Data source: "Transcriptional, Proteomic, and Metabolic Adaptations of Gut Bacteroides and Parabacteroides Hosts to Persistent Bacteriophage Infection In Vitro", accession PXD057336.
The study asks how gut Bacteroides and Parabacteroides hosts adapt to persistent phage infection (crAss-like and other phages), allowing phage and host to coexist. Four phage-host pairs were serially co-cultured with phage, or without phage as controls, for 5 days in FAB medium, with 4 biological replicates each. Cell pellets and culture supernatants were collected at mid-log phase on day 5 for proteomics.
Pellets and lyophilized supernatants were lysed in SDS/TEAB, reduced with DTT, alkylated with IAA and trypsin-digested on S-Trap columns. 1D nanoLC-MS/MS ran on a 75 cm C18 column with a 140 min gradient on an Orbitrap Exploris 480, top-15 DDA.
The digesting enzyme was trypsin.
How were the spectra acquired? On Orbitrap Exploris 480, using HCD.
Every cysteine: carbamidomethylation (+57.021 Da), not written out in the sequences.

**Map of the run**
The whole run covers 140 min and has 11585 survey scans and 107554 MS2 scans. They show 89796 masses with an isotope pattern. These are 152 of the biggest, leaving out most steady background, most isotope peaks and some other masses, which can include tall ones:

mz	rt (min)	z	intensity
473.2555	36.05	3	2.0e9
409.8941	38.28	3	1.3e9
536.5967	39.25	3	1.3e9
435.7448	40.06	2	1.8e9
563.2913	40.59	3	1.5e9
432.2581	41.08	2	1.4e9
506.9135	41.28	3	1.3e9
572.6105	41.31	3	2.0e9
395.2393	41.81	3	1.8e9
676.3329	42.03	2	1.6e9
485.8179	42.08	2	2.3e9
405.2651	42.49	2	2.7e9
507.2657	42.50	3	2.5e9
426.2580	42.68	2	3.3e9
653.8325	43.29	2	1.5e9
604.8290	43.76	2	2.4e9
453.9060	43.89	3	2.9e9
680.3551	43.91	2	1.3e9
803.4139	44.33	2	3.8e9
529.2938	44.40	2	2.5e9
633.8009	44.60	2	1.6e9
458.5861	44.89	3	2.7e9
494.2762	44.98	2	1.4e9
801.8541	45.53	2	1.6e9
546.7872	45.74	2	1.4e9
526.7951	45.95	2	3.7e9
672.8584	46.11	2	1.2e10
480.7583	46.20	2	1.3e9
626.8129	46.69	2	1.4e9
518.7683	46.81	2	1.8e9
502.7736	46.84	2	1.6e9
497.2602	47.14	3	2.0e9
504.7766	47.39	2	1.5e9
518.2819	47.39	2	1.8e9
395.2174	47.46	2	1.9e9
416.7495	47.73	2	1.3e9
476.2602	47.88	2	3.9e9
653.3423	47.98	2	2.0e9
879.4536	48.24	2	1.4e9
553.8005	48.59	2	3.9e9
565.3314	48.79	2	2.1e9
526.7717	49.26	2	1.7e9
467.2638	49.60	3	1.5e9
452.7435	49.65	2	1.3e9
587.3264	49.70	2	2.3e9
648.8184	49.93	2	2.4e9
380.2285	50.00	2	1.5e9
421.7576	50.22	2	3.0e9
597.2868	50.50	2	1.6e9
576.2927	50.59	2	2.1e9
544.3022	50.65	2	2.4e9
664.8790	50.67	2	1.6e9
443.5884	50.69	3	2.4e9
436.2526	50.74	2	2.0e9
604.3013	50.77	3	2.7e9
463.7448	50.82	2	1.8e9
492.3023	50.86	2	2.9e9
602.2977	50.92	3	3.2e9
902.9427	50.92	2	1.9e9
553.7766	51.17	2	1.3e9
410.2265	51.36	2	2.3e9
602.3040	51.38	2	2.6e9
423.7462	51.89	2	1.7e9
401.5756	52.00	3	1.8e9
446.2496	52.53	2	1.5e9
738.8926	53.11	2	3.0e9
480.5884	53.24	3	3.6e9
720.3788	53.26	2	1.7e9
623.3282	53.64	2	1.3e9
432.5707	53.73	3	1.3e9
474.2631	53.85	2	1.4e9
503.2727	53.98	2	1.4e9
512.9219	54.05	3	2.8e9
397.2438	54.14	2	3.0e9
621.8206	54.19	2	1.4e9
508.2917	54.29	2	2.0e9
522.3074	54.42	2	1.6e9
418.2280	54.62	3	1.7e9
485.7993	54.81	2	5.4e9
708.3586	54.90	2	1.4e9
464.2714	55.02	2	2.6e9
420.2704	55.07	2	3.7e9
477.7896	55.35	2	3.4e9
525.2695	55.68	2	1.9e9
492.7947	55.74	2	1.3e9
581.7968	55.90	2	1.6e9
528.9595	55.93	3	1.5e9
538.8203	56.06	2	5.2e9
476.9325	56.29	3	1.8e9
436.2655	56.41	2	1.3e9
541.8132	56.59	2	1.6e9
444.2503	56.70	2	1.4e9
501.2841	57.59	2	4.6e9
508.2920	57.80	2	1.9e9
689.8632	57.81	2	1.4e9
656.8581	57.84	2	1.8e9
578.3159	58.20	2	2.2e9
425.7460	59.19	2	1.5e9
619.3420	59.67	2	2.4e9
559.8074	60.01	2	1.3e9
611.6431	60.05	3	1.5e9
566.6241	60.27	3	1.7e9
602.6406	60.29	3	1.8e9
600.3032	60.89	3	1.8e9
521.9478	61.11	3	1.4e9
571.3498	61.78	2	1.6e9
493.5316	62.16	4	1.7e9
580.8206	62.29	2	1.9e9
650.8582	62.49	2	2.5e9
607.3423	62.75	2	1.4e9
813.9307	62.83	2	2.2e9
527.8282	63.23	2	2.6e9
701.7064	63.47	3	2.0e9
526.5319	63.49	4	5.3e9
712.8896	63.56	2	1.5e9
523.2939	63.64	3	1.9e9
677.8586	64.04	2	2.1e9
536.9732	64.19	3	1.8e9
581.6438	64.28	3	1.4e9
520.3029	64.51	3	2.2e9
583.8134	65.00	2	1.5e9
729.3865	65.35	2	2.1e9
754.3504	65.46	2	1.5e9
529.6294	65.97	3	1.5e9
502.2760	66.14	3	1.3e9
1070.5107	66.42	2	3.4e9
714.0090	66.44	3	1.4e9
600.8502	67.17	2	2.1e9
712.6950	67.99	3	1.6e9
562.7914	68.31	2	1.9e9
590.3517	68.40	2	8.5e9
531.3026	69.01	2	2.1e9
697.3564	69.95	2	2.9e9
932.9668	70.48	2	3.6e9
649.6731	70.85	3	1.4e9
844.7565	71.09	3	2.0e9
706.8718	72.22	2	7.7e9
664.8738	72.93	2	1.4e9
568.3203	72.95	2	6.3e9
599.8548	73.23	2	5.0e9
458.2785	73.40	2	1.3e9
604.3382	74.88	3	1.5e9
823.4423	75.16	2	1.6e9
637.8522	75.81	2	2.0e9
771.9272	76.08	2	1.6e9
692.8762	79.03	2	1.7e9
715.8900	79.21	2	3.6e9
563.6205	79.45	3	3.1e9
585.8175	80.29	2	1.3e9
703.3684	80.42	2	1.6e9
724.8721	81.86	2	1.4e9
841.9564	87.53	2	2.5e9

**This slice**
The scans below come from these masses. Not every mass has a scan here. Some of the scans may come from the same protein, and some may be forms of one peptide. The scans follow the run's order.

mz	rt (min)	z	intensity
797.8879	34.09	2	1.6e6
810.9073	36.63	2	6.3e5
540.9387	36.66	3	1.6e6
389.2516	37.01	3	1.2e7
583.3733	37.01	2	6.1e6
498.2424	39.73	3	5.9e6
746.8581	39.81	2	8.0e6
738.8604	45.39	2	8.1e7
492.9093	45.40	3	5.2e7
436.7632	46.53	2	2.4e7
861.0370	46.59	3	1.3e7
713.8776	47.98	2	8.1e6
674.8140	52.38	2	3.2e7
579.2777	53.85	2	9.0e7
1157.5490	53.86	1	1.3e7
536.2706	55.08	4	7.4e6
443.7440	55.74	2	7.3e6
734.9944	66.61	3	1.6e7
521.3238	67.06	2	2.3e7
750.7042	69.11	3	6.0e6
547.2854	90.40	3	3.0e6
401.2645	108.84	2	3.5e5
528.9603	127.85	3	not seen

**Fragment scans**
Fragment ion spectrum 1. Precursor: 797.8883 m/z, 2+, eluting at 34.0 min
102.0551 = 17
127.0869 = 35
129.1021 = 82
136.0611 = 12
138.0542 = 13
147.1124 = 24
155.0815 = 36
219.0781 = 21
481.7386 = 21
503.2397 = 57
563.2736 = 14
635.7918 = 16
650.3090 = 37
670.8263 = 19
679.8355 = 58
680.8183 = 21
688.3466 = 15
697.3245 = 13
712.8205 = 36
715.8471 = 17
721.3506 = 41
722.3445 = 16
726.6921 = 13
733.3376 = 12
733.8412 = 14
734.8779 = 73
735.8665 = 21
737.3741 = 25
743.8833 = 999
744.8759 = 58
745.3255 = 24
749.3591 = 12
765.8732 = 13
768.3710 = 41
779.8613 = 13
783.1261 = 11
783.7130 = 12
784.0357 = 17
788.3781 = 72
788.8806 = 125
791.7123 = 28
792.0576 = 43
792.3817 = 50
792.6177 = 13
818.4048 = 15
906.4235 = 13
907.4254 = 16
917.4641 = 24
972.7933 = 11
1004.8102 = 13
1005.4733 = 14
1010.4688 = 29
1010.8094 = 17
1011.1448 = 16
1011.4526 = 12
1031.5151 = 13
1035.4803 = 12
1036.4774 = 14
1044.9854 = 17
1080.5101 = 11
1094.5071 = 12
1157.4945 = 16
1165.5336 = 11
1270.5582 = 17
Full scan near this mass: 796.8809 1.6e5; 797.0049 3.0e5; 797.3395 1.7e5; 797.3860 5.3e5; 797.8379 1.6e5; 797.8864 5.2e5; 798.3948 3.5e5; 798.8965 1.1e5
Ion assignments: nothing assigned
Rank 1: unassigned

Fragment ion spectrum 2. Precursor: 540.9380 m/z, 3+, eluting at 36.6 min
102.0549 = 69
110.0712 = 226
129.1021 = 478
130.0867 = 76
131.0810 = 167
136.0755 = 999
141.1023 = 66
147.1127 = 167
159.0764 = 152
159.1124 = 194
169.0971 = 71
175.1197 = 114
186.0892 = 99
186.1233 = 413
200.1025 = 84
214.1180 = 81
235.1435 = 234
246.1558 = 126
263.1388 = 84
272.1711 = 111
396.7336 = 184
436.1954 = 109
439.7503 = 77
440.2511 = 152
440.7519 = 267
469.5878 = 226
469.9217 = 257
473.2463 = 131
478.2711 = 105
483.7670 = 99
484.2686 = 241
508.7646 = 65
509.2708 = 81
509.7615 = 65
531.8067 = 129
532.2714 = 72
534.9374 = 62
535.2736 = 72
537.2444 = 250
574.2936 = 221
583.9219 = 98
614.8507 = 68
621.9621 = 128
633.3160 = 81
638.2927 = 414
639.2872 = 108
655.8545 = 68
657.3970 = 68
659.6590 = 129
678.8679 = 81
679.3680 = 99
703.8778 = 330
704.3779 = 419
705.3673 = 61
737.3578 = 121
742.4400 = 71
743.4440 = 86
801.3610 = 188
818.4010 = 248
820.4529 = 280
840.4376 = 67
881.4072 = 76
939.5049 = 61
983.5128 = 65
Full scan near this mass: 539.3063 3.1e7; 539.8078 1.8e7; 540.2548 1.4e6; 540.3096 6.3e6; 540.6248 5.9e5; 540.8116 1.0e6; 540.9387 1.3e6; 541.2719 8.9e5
Ion assignments: 175.1197 y1 | 436.1954 y3 | 537.2444 y4 | 638.2927 y5 | 801.3610 y6 | 129.1021 b2^2 | 657.3970 b6 | 820.4529 b7 | 983.5128 b8 | 473.2463 y4-CH4SO | 574.2936 y5-CH4SO | 737.3578 y6-CH4SO | 534.9374 precursor-H2O^3 | 535.2736 precursor-NH3^3 | 102.0549 imm. E | 136.0755 imm. Y
Rank 1: KKLETGYYTTNM[+15.9949]R, very strong, 99%
From: YncE family protein (DWX27_21230, A0A415N7L1, Bacteroides intestinalis)

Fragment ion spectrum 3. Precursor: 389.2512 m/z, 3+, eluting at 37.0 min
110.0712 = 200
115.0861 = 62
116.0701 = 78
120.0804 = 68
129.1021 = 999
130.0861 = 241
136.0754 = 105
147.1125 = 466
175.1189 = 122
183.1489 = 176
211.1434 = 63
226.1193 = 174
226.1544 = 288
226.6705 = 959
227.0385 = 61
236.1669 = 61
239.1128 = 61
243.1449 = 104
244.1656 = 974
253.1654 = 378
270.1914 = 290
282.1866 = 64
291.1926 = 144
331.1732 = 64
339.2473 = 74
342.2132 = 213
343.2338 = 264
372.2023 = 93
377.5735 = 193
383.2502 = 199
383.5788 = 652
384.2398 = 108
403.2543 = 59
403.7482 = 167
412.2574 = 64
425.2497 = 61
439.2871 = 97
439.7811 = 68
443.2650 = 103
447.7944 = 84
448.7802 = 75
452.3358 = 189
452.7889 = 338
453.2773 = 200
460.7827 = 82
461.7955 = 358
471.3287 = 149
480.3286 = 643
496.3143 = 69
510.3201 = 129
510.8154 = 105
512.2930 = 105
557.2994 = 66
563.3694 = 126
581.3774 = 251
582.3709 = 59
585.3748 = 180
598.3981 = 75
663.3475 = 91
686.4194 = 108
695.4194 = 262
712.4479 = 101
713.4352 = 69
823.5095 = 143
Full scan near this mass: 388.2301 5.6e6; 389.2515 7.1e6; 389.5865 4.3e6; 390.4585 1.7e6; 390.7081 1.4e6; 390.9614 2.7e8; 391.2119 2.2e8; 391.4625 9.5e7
Ion assignments: 147.1125 y1 | 244.1656 y2 | 343.2338 y3 | 471.3287 y4 | 236.1669 y4^2 | 585.3748 y5 | 686.4194 y6 | 448.7802 y8^2 | 270.1914 b2 | 480.3286 b4 | 581.3774 b5 | 291.1926 b5^2 | 695.4194 b6 | 823.5095 b7 | 412.2574 b7^2 | 461.7955 b8^2 | 510.3201 b9^2 | 129.1021 y1-H2O | 130.0861 y1-NH3 | 226.1544 y2-H2O | 439.7811 y8-H2O^2 | 253.1654 b2-NH3 | 175.1189 b3-H2O^2 | 563.3694 b5-H2O | 282.1866 b5-H2O^2 | 403.2543 b7-H2O^2 | 403.7482 b7-NH3^2 | 452.7889 b8-H2O^2 | 453.2773 b8-NH3^2 | 339.2473 a3 | 452.3358 a4 | 383.2502 precursor-H2O^3 | 383.5788 precursor-NH3^3 | 183.1489 int PI-CO | 211.1434 int PI | 243.1449 int NK | 342.2132 int NKV
Rank 1: LRPITNKVPK, very strong, 99%
From: Phosphocholine cytidylyltransferase family protein (DWX27_09290, A0A415NEF9, Bacteroides intestinalis)

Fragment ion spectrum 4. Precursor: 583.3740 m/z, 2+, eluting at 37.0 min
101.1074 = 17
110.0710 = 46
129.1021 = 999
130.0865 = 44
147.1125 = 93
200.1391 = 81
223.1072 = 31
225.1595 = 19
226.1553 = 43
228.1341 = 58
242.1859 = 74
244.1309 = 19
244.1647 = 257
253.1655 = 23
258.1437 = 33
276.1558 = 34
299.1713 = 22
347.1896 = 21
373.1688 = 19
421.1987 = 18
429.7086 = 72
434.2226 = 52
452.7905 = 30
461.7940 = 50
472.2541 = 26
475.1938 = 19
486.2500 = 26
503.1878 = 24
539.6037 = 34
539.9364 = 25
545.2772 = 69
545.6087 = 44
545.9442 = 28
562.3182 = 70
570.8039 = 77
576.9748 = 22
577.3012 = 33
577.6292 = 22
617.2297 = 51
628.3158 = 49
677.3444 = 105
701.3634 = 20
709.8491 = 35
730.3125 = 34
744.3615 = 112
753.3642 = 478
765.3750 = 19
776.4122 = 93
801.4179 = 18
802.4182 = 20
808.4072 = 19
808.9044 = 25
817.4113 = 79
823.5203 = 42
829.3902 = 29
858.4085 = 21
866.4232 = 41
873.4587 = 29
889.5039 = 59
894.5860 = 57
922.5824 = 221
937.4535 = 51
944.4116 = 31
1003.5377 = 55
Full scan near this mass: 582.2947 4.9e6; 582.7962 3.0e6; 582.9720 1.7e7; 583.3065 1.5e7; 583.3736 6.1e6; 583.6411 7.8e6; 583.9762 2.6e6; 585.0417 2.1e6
The same neutral mass as scan 3, in a different charge state and at about the same time. Recurring here: that scan's b7, b8^2, y1 and y2.
Ion assignments: 147.1125 y1 | 244.1647 y2 | 823.5203 b7 | 922.5824 b8 | 461.7940 b8^2 | 129.1021 y1-H2O | 130.0865 y1-NH3 | 226.1553 y2-H2O | 253.1655 b2-NH3 | 452.7905 b8-H2O^2 | 894.5860 a8 | 101.1074 imm. K
Rank 1: LRPITNKVPK, strong, 90%
From: Phosphocholine cytidylyltransferase family protein (DWX27_09290, A0A415NEF9, Bacteroides intestinalis)
Probable co-eluting peptide: LKSYDHNLVDKSAEK/3 at m/z 582.97, with 242.1859 b2 | 276.1558 y2 | 347.1896 y3 | 434.2226 y4 | 562.3182 y5 | 677.3444 y6 | 744.3615 b6 | 776.4122 y7 | 858.4085 b7 | 1003.5377 y9

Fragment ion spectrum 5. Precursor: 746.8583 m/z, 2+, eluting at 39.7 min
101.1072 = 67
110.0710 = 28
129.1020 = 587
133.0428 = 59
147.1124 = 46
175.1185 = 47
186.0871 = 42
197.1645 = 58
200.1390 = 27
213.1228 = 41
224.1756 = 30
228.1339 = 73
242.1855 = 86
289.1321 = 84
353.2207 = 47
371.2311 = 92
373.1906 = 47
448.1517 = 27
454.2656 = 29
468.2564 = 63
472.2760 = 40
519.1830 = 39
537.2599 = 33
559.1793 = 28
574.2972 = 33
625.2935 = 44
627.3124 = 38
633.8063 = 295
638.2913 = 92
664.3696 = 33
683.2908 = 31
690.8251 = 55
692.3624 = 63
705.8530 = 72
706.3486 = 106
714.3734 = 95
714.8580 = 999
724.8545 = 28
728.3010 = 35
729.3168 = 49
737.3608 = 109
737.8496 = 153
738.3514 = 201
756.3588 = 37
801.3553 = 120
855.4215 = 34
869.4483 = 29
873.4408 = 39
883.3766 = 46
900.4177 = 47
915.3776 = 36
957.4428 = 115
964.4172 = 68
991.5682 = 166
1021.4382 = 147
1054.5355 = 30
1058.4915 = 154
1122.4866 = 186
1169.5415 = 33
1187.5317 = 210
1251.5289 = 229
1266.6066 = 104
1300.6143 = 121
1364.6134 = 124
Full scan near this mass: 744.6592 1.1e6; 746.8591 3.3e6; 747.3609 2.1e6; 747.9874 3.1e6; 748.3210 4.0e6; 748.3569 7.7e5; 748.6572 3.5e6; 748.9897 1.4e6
Against scan 2, the neutral mass is about 128.09 Da lighter. Shared peaks include that scan's y1, y5 and y6. Moved by the same mass: scan 2's b7 to 692.3624 (b6 here), b8 to 855.4215 (b7 here).
Ion assignments: 175.1185 y1 | 638.2913 y5 | 801.3553 y6 | 964.4172 y7 | 1021.4382 y8 | 1122.4866 y9 | 1251.5289 y10 | 1364.6134 y11 | 242.1855 b2 | 371.2311 b3 | 472.2760 b4 | 692.3624 b6 | 855.4215 b7 | 574.2972 y5-CH4SO | 737.3608 y6-CH4SO | 900.4177 y7-CH4SO | 957.4428 y8-CH4SO | 1058.4915 y9-CH4SO | 1187.5317 y10-CH4SO | 1300.6143 y11-CH4SO | 224.1756 b2-H2O | 353.2207 b3-H2O | 454.2656 b4-H2O | 101.1072 a1 | 664.3696 a6 | 714.8580 precursor-CH4SO^2 | 737.8496 precursor-H2O^2 | 738.3514 precursor-NH3^2
Rank 1: KLETGYYTTNM[+15.9949]R, very strong, 99%
From: YncE family protein (DWX27_21230, A0A415N7L1, Bacteroides intestinalis)
Probable co-eluting peptide: INPDNALEHTNQK/2 at m/z 747.37, with 147.1124 y1 | 228.1339 b2 | 625.2935 b6 | 756.3588 y6 | 869.4483 y7 | 1266.6066 y11

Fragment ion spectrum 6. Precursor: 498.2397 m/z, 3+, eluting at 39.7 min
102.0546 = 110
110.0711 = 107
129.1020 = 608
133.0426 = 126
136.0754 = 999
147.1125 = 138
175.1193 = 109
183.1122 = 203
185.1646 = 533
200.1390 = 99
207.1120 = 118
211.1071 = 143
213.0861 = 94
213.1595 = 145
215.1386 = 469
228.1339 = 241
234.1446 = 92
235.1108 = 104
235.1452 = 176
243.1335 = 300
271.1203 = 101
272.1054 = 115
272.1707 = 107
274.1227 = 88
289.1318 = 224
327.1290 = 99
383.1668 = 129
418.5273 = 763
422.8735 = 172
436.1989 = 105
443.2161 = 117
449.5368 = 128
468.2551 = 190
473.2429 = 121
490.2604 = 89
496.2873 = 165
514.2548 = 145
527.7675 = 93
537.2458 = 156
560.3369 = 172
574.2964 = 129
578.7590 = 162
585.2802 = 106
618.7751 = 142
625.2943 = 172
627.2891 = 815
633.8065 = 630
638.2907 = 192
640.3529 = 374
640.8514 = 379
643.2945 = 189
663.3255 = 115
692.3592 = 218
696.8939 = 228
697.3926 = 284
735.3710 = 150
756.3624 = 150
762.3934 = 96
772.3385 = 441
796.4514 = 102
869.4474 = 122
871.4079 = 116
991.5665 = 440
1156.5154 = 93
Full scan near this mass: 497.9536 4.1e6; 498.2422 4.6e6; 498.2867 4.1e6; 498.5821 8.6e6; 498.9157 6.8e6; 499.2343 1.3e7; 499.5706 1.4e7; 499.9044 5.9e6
Same neutral mass as scan 5, at another charge and at about the same time. The peaks in common include that scan's b6, y1 and y5.
Ion assignments: 175.1193 y1 | 436.1989 y3 | 537.2458 y4 | 638.2907 y5 | 692.3592 b6 | 574.2964 y5-CH4SO | 102.0546 imm. E | 136.0754 imm. Y
Rank 1: KLETGYYTTNM[+15.9949]R, strong, 90%
From: YncE family protein (DWX27_21230, A0A415N7L1, Bacteroides intestinalis)
Probable co-eluting peptide: IEPGNNVEEAHMR/3 at m/z 499.24, with 243.1335 b2 | 443.2161 y3 | 514.2548 y4 | 625.2943 b6 | 643.2945 y5 | 772.3385 y6 | 871.4079 y7 | 1156.5154 y10

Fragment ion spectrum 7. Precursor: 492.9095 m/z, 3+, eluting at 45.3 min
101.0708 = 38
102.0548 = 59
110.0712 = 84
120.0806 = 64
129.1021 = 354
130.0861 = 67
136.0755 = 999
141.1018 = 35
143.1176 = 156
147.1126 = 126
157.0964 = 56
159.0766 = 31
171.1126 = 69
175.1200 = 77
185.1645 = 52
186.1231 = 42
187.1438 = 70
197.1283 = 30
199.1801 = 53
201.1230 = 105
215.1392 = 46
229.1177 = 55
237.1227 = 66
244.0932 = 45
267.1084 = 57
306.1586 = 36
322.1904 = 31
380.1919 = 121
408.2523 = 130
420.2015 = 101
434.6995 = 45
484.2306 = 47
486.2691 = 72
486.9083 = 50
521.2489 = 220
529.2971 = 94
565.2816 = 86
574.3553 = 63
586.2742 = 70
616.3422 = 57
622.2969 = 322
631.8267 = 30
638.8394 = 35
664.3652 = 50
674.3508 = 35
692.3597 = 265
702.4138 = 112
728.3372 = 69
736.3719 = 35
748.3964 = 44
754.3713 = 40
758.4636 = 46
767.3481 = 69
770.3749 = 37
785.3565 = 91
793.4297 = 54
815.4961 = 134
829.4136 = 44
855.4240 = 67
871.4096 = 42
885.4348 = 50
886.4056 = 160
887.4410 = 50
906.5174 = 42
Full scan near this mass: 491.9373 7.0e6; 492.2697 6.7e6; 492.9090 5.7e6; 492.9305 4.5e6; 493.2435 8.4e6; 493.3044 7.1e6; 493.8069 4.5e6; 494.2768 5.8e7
Against scan 6, the neutral mass is about 15.99 Da lighter. Recurring here: scan 6's b6 and y1. Shifted by that mass: scan 6's y3 to 420.2015, y4 to 521.2489, y5 to 622.2969.
Ion assignments: 175.1200 y1 | 306.1586 y2 | 420.2015 y3 | 521.2489 y4 | 622.2969 y5 | 785.3565 y6 | 529.2971 b5 | 692.3597 b6 | 855.4240 b7 | 767.3481 y6-H2O | 674.3508 b6-H2O | 664.3652 a6 | 486.9083 precursor-H2O^3 | 159.0766 int TG | 102.0548 imm. E | 136.0755 imm. Y
Rank 1: KLETGYYTTNMR, very strong, 99%
From: YncE family protein (DWX27_21230, A0A415N7L1, Bacteroides intestinalis)

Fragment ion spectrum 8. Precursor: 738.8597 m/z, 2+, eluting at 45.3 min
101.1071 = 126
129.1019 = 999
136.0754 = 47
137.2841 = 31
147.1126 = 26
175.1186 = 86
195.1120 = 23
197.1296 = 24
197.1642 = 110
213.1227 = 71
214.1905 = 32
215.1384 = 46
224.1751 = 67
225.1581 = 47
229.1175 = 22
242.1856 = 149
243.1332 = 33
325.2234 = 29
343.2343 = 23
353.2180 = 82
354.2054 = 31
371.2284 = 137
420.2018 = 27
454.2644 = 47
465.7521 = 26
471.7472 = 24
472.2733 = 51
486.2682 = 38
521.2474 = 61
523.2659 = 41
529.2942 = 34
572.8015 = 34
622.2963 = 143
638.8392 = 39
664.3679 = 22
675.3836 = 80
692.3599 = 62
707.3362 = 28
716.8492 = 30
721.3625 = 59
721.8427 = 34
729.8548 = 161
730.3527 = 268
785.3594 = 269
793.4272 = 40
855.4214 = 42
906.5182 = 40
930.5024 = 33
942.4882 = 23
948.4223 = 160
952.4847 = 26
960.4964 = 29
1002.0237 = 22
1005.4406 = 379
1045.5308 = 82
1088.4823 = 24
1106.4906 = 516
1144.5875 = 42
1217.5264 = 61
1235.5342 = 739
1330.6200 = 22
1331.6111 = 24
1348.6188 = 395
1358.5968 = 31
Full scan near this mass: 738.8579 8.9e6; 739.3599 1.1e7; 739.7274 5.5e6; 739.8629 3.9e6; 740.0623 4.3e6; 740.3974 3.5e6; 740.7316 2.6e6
Same neutral mass as scan 7, in a different charge state and at about the same time. Shared peaks include scan 7's b5, b6, b7, y1, y3, y4, y5 and y6.
Ion assignments: 175.1186 y1 | 420.2018 y3 | 521.2474 y4 | 622.2963 y5 | 785.3594 y6 | 948.4223 y7 | 1005.4406 y8 | 1106.4906 y9 | 1235.5342 y10 | 1348.6188 y11 | 242.1856 b2 | 371.2284 b3 | 472.2733 b4 | 529.2942 b5 | 692.3599 b6 | 855.4214 b7 | 1088.4823 y9-H2O | 1217.5264 y10-H2O | 224.1751 b2-H2O | 225.1581 b2-NH3 | 353.2180 b3-H2O | 354.2054 b3-NH3 | 454.2644 b4-H2O | 101.1071 a1 | 214.1905 a2 | 343.2343 a3 | 664.3679 a6 | 729.8548 precursor-H2O^2 | 730.3527 precursor-NH3^2 | 215.1384 int LE-CO | 243.1332 int LE | 136.0754 imm. Y
Rank 1: KLETGYYTTNMR, very strong, 99%
From: YncE family protein (DWX27_21230, A0A415N7L1, Bacteroides intestinalis)

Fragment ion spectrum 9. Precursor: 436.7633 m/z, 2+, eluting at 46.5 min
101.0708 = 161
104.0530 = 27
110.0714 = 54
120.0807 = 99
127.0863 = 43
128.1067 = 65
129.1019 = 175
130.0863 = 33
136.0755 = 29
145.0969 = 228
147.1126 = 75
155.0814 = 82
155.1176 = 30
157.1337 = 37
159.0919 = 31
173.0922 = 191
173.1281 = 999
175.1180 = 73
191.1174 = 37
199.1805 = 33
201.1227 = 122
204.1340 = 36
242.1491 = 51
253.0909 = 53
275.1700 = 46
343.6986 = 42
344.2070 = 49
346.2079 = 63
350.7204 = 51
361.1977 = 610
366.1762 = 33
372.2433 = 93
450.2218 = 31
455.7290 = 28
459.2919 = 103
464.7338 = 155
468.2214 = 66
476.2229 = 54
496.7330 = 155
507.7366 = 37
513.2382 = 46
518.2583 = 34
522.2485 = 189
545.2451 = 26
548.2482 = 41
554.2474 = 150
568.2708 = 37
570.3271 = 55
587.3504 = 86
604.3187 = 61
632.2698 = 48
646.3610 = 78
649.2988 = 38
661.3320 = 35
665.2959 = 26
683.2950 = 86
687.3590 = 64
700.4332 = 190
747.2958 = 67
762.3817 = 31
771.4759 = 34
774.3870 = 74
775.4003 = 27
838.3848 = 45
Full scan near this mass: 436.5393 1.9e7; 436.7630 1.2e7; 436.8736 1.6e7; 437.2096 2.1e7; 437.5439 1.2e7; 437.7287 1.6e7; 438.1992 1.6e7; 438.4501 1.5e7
Ion assignments: 147.1126 y1 | 204.1340 y2 | 275.1700 y3 | 346.2079 y4 | 459.2919 y5 | 587.3504 y6 | 700.4332 y7 | 350.7204 y7^2 | 771.4759 y8 | 173.0922 b2 | 129.1019 y1-H2O | 130.0863 y1-NH3 | 570.3271 y6-NH3 | 155.0814 b2-H2O | 145.0969 a2 | 101.0708 imm. Q
Rank 1: TALQLAAGK, very strong, 99%
From: Methyltransferase domain-containing protein (EAJ06_05165, A0A4Q5HHY9, Bacteroides intestinalis)

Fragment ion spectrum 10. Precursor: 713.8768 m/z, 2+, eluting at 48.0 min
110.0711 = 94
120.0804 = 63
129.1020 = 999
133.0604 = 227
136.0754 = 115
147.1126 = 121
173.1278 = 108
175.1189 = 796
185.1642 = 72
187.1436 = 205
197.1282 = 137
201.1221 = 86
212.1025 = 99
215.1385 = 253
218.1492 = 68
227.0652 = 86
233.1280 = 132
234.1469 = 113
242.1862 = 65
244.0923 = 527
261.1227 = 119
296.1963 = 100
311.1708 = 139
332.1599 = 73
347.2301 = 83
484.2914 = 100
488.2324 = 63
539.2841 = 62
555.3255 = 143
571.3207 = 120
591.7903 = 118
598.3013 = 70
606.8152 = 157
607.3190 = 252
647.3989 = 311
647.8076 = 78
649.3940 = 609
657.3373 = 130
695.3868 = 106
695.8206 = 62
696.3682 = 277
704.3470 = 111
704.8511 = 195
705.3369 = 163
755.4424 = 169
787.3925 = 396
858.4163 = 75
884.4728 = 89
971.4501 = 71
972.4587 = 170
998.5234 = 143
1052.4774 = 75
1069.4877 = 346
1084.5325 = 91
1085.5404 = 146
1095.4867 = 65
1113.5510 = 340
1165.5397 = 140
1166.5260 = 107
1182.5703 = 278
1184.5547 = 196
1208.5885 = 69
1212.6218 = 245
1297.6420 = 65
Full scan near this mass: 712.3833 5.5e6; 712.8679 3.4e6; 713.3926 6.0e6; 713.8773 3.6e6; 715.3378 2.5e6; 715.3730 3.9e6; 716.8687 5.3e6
Ion assignments: 147.1126 y1 | 234.1469 y2 | 347.2301 y3 | 484.2914 y4 | 555.3255 y5 | 755.4424 y7 | 884.4728 y8 | 998.5234 y9 | 1113.5510 y10 | 1212.6218 y11 | 606.8152 y11^2 | 657.3373 y12^2 | 215.1385 b2 | 129.1020 y1-H2O | 598.3013 y11-NH3^2 | 197.1282 b2-H2O | 296.1963 b3-H2O | 187.1436 a2 | 110.0711 imm. H
Rank 1: ITVDNETVAHISK, very strong, 99%
From: Phosphocholine cytidylyltransferase family protein (DWX27_09290, A0A415NEF9, Bacteroides intestinalis)

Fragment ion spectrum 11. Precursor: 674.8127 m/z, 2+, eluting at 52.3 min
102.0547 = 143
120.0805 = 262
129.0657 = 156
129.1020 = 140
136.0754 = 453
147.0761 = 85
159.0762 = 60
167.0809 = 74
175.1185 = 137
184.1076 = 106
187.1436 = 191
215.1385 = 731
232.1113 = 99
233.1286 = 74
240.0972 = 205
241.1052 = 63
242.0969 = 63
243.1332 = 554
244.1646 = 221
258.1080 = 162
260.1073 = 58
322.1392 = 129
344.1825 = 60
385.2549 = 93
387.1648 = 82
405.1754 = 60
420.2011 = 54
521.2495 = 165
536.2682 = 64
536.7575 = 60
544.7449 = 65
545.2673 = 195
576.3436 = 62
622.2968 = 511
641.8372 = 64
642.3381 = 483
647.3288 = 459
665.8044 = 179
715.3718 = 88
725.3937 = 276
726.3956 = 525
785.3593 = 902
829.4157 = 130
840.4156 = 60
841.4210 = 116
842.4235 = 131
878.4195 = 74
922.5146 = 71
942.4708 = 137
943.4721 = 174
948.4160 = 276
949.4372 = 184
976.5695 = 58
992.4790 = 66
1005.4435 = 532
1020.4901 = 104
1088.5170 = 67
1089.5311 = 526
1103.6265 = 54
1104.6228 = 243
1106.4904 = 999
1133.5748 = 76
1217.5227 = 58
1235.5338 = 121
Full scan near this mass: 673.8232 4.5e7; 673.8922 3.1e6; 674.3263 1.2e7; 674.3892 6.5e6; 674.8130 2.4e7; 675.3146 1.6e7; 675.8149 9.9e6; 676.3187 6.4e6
Relative to scan 8, this peptide measures about 128.09 Da lighter. The peaks in common include scan 8's y3, y4, y5, y6, y7, y8, y9 and y10. Shifted by that mass: that scan's b3 to 243.1332 (b2 here), b4 to 344.1825 (b3 here).
Ion assignments: 175.1185 y1 | 420.2011 y3 | 521.2495 y4 | 622.2968 y5 | 785.3593 y6 | 948.4160 y7 | 1005.4435 y8 | 1106.4904 y9 | 1235.5338 y10 | 243.1332 b2 | 344.1825 b3 | 544.7449 y9-H2O^2 | 1217.5227 y10-H2O | 215.1385 a2 | 665.8044 precursor-H2O^2 | 159.0762 int TG | 322.1392 int TGY | 102.0547 imm. E | 136.0754 imm. Y
Rank 1: LETGYYTTNMR, very strong, 99%
From: YncE family protein (DWX27_21230, A0A415N7L1, Bacteroides intestinalis)
Probable co-eluting peptide: EQFTDPNEPIR/2 at m/z 673.32, with 258.1080 b2 | 385.2549 y3 | 405.1754 b3 | 725.3937 y6 | 840.4156 y7

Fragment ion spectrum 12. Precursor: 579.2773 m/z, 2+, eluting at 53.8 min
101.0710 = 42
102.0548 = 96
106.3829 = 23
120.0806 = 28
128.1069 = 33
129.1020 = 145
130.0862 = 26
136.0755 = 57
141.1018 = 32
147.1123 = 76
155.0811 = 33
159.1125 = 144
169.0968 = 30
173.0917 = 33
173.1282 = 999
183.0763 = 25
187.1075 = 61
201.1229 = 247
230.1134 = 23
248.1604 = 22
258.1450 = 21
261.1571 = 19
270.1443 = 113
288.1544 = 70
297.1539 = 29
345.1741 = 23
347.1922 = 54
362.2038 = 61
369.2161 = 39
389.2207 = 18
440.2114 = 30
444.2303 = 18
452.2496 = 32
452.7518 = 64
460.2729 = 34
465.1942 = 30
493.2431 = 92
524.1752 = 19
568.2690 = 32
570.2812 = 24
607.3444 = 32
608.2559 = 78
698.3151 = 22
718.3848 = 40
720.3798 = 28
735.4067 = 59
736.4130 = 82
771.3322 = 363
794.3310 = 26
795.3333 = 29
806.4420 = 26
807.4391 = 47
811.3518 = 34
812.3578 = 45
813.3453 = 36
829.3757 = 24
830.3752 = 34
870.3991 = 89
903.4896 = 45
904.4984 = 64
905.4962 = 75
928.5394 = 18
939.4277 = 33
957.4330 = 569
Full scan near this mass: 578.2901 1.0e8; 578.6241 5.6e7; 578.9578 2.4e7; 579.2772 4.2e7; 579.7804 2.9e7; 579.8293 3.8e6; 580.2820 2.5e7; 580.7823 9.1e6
Ion assignments: 147.1123 y1 | 248.1604 y2 | 362.2038 y3 | 493.2431 y4 | 771.3322 y6 | 870.3991 y7 | 957.4330 y8 | 201.1229 b2 | 288.1544 b3 | 129.1020 y1-H2O | 130.0862 y1-NH3 | 345.1741 y3-NH3 | 939.4277 y8-H2O | 270.1443 b3-H2O | 369.2161 b4-H2O | 173.1282 a2 | 159.1125 int SV-CO | 169.0968 int SV-H2O | 187.1075 int SV | 465.1942 int SVYD | 136.0755 imm. Y
Rank 1: SISVYDMNTK, very strong, 99%
From: YncE family protein (DWX27_21230, A0A415N7L1, Bacteroides intestinalis)
Probable co-eluting peptide: EAKEQENPAQFLAEK/3 at m/z 577.95, with 347.1922 y3 | 460.2729 y4 | 607.3444 y5 | 735.4067 y6 | 806.4420 y7 | 903.4896 y8

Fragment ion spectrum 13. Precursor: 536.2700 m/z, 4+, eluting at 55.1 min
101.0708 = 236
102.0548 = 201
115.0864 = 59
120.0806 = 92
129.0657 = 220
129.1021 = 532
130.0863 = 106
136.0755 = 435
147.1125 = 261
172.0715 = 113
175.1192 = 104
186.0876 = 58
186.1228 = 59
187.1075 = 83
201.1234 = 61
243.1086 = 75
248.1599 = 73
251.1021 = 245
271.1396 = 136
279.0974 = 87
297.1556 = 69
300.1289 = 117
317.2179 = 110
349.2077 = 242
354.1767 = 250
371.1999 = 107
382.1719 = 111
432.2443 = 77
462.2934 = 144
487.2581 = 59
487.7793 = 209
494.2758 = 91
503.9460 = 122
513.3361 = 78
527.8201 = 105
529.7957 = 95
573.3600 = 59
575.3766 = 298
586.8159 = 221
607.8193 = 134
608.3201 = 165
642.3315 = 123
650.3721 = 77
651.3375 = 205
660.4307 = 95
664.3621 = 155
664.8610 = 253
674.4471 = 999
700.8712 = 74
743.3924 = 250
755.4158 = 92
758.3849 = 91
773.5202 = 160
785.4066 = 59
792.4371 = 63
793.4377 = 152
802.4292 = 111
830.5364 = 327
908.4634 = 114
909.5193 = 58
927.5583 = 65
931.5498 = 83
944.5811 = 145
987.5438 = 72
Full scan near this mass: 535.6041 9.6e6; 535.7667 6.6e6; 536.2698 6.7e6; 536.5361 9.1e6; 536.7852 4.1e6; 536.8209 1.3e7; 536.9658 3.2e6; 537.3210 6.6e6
Ion assignments: nothing assigned
Rank 1: none found

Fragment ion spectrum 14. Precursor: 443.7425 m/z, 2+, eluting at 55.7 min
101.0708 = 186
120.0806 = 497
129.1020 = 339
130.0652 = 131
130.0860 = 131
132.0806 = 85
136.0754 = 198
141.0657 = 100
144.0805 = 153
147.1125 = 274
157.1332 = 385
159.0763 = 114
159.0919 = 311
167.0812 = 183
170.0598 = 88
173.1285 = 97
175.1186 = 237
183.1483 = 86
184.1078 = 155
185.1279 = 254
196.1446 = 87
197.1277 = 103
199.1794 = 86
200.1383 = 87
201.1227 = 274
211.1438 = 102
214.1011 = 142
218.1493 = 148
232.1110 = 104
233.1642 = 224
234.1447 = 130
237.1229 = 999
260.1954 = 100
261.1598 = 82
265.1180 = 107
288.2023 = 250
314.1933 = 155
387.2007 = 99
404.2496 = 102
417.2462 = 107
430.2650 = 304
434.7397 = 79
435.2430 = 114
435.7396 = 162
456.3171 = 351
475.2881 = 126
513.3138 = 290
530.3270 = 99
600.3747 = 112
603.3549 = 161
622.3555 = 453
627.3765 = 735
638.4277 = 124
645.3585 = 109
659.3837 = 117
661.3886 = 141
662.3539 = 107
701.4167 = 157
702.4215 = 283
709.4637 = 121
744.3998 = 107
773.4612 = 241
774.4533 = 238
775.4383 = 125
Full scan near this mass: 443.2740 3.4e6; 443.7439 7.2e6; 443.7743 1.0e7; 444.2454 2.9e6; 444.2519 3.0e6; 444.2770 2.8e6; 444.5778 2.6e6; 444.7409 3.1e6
Ion assignments: 175.1186 y1 | 417.2462 y3 | 530.3270 y4 | 627.3765 y5 | 314.1933 y5^2 | 101.0708 a1 | 232.1110 a2 | 434.7397 precursor-H2O^2
Rank 1: QMPLLER, moderate, 75% / MQPELIR, very weak, 15%
The fragments do not clearly separate these candidates.
From: Methyltransferase domain-containing protein (EAJ06_05165, A0A4Q5HHY9, Bacteroides intestinalis), if the peptide is right

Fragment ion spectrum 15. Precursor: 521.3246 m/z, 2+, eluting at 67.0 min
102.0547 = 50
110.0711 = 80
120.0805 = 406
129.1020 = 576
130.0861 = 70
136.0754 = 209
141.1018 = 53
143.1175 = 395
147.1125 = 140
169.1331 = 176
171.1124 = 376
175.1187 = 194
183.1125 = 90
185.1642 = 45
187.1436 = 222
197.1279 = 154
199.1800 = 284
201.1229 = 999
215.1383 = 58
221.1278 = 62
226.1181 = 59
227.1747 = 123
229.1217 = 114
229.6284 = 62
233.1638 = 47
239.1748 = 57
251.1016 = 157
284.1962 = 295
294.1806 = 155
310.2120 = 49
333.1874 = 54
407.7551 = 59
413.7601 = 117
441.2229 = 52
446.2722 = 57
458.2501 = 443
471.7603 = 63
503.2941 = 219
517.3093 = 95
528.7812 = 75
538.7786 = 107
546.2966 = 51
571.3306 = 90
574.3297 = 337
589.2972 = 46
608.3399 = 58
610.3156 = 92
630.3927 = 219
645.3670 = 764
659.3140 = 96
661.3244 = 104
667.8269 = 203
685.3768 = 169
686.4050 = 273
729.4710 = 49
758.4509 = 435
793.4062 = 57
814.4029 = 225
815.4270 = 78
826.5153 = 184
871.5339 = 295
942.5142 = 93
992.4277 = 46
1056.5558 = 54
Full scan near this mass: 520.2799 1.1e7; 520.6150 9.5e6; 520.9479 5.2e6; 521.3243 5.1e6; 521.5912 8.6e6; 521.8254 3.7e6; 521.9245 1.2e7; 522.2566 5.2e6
Ion assignments: 175.1187 y1 | 333.1874 y3 | 446.2722 y4 | 503.2941 y5 | 574.3297 y6 | 645.3670 y7 | 758.4509 y8 | 871.5339 y9 | 171.1124 b2 | 284.1962 b3 | 143.1175 a2
Rank 1: AVLLAAGLGTR, strong, 95%
From: Phosphocholine cytidylyltransferase family protein (DWX27_09290, A0A415NEF9, Bacteroides intestinalis)
Probable co-eluting peptide: DLDYNKENLPWR/3 at m/z 521.59, with 458.2501 y3 | 571.3306 y4 | 685.3768 y5 | 942.5142 y7 | 992.4277 b8 | 1056.5558 y8

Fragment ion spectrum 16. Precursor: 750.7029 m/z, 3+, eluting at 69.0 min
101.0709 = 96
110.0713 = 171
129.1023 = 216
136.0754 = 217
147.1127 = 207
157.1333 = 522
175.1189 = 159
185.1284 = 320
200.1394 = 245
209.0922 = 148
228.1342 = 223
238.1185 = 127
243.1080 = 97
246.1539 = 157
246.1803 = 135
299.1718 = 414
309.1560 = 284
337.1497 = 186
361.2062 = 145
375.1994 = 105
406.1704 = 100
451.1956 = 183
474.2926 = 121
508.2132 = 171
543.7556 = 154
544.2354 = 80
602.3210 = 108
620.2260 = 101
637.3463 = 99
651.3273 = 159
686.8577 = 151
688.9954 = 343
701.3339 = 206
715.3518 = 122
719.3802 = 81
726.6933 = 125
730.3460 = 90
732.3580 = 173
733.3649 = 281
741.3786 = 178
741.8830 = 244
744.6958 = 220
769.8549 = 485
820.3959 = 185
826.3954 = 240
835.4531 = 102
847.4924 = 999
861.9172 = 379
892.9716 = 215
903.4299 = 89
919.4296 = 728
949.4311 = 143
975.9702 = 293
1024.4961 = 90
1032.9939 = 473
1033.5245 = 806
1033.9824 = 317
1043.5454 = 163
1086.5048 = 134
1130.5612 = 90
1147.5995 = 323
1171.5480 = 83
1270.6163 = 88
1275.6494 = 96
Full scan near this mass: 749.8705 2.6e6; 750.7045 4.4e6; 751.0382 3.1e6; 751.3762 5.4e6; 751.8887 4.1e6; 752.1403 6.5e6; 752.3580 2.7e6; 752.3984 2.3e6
Ion assignments: nothing assigned
Rank 1: no confident match
Several fragments fit a peptide of similar m/z: EPGANGEPLYLDVK/2 at m/z 751.38, with 147.1127 y1 | 246.1803 y2 | 361.2062 y3 | 474.2926 y4 | 847.4924 y7 | 1147.5995 y10 | 1275.6494 y12

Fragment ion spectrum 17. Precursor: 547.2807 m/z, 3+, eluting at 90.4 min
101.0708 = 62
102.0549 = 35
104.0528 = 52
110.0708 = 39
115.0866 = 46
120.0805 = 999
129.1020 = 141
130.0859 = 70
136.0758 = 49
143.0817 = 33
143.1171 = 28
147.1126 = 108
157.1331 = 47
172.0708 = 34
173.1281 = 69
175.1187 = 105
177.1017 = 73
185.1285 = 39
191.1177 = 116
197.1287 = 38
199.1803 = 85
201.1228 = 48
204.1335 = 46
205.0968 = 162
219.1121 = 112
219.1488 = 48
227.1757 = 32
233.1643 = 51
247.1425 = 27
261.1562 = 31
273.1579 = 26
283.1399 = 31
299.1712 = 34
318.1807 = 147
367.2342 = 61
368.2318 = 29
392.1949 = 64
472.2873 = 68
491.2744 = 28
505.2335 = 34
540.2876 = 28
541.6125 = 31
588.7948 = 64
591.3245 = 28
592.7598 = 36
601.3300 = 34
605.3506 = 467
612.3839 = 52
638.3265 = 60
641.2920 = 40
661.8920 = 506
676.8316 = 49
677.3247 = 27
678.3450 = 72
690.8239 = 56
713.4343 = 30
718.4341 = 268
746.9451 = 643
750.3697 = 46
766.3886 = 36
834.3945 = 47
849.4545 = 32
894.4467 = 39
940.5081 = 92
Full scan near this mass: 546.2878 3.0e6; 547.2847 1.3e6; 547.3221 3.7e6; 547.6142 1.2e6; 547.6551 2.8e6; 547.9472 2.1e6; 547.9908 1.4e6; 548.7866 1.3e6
Ion assignments: nothing assigned
Rank 1: none found

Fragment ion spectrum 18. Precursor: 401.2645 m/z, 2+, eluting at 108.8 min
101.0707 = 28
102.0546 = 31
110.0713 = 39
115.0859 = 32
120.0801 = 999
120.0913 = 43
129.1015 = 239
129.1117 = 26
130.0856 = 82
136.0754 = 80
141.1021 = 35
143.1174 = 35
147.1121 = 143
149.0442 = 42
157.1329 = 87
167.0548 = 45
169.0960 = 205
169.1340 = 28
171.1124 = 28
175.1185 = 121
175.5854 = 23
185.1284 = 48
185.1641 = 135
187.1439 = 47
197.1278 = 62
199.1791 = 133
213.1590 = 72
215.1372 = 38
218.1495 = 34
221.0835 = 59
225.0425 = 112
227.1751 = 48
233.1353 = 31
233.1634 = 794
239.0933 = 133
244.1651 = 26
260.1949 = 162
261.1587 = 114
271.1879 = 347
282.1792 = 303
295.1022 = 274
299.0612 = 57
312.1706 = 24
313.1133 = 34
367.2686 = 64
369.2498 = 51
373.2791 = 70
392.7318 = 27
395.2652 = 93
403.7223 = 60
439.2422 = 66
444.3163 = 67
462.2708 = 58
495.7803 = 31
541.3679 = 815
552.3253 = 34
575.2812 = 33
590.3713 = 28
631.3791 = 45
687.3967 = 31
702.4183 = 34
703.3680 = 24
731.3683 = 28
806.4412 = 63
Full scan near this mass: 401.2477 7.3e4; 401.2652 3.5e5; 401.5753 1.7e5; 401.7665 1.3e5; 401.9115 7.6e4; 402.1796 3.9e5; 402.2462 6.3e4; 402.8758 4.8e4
Ion assignments: nothing assigned
Rank 1: unassigned

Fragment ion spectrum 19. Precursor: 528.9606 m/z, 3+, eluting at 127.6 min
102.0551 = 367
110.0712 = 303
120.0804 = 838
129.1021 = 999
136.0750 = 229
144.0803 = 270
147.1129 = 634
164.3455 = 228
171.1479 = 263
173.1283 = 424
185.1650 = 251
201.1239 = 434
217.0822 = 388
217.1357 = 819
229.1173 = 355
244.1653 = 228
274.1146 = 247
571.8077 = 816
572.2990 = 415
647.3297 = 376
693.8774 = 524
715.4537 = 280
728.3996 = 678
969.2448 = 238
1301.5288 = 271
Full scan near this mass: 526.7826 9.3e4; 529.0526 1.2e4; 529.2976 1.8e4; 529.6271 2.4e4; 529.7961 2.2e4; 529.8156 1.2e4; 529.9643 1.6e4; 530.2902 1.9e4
Ion assignments: nothing assigned
Rank 1: unidentified

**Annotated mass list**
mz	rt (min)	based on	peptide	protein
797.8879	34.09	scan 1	unknown	-
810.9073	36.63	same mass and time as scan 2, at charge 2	KKLETGYYTTNM[+15.9949]R	YncE family protein (A0A415N7L1)
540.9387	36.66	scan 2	KKLETGYYTTNM[+15.9949]R	YncE family protein (A0A415N7L1)
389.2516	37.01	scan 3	LRPITNKVPK	Phosphocholine cytidylyltransferase family protein (A0A415NEF9)
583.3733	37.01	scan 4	LRPITNKVPK	Phosphocholine cytidylyltransferase family protein (A0A415NEF9)
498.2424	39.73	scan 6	KLETGYYTTNM[+15.9949]R	YncE family protein (A0A415N7L1)
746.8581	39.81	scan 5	KLETGYYTTNM[+15.9949]R	YncE family protein (A0A415N7L1)
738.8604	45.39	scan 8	KLETGYYTTNMR	YncE family protein (A0A415N7L1)
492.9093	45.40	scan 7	KLETGYYTTNMR	YncE family protein (A0A415N7L1)
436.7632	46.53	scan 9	TALQLAAGK	Methyltransferase domain-containing protein (A0A4Q5HHY9)
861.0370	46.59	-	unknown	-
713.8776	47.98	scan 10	ITVDNETVAHISK	Phosphocholine cytidylyltransferase family protein (A0A415NEF9)
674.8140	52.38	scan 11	LETGYYTTNMR	YncE family protein (A0A415N7L1)
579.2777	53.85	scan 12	SISVYDMNTK	YncE family protein (A0A415N7L1)
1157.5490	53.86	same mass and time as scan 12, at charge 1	SISVYDMNTK	YncE family protein (A0A415N7L1)
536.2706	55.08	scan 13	unknown	-
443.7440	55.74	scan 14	QMPLLER (uncertain)	Methyltransferase domain-containing protein (A0A4Q5HHY9), if the peptide is right
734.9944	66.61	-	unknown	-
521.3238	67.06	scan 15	AVLLAAGLGTR	Phosphocholine cytidylyltransferase family protein (A0A415NEF9)
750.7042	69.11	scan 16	unknown	-
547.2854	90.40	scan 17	unknown	-
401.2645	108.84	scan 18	unknown	-
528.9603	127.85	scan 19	unknown	-

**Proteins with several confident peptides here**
- Scans 2, 5, 6, 7, 8, 11 and 12: 4 peptides of YncE family protein (DWX27_21230, A0A415N7L1, Bacteroides intestinalis). These scans cover residues 281-290 and 340-352 of its 356 residues.
- Scans 3, 4, 10 and 15: 3 peptides of Phosphocholine cytidylyltransferase family protein (DWX27_09290, A0A415NEF9, Bacteroides intestinalis). These scans cover residues 3-23 and 140-152 of its 234 residues.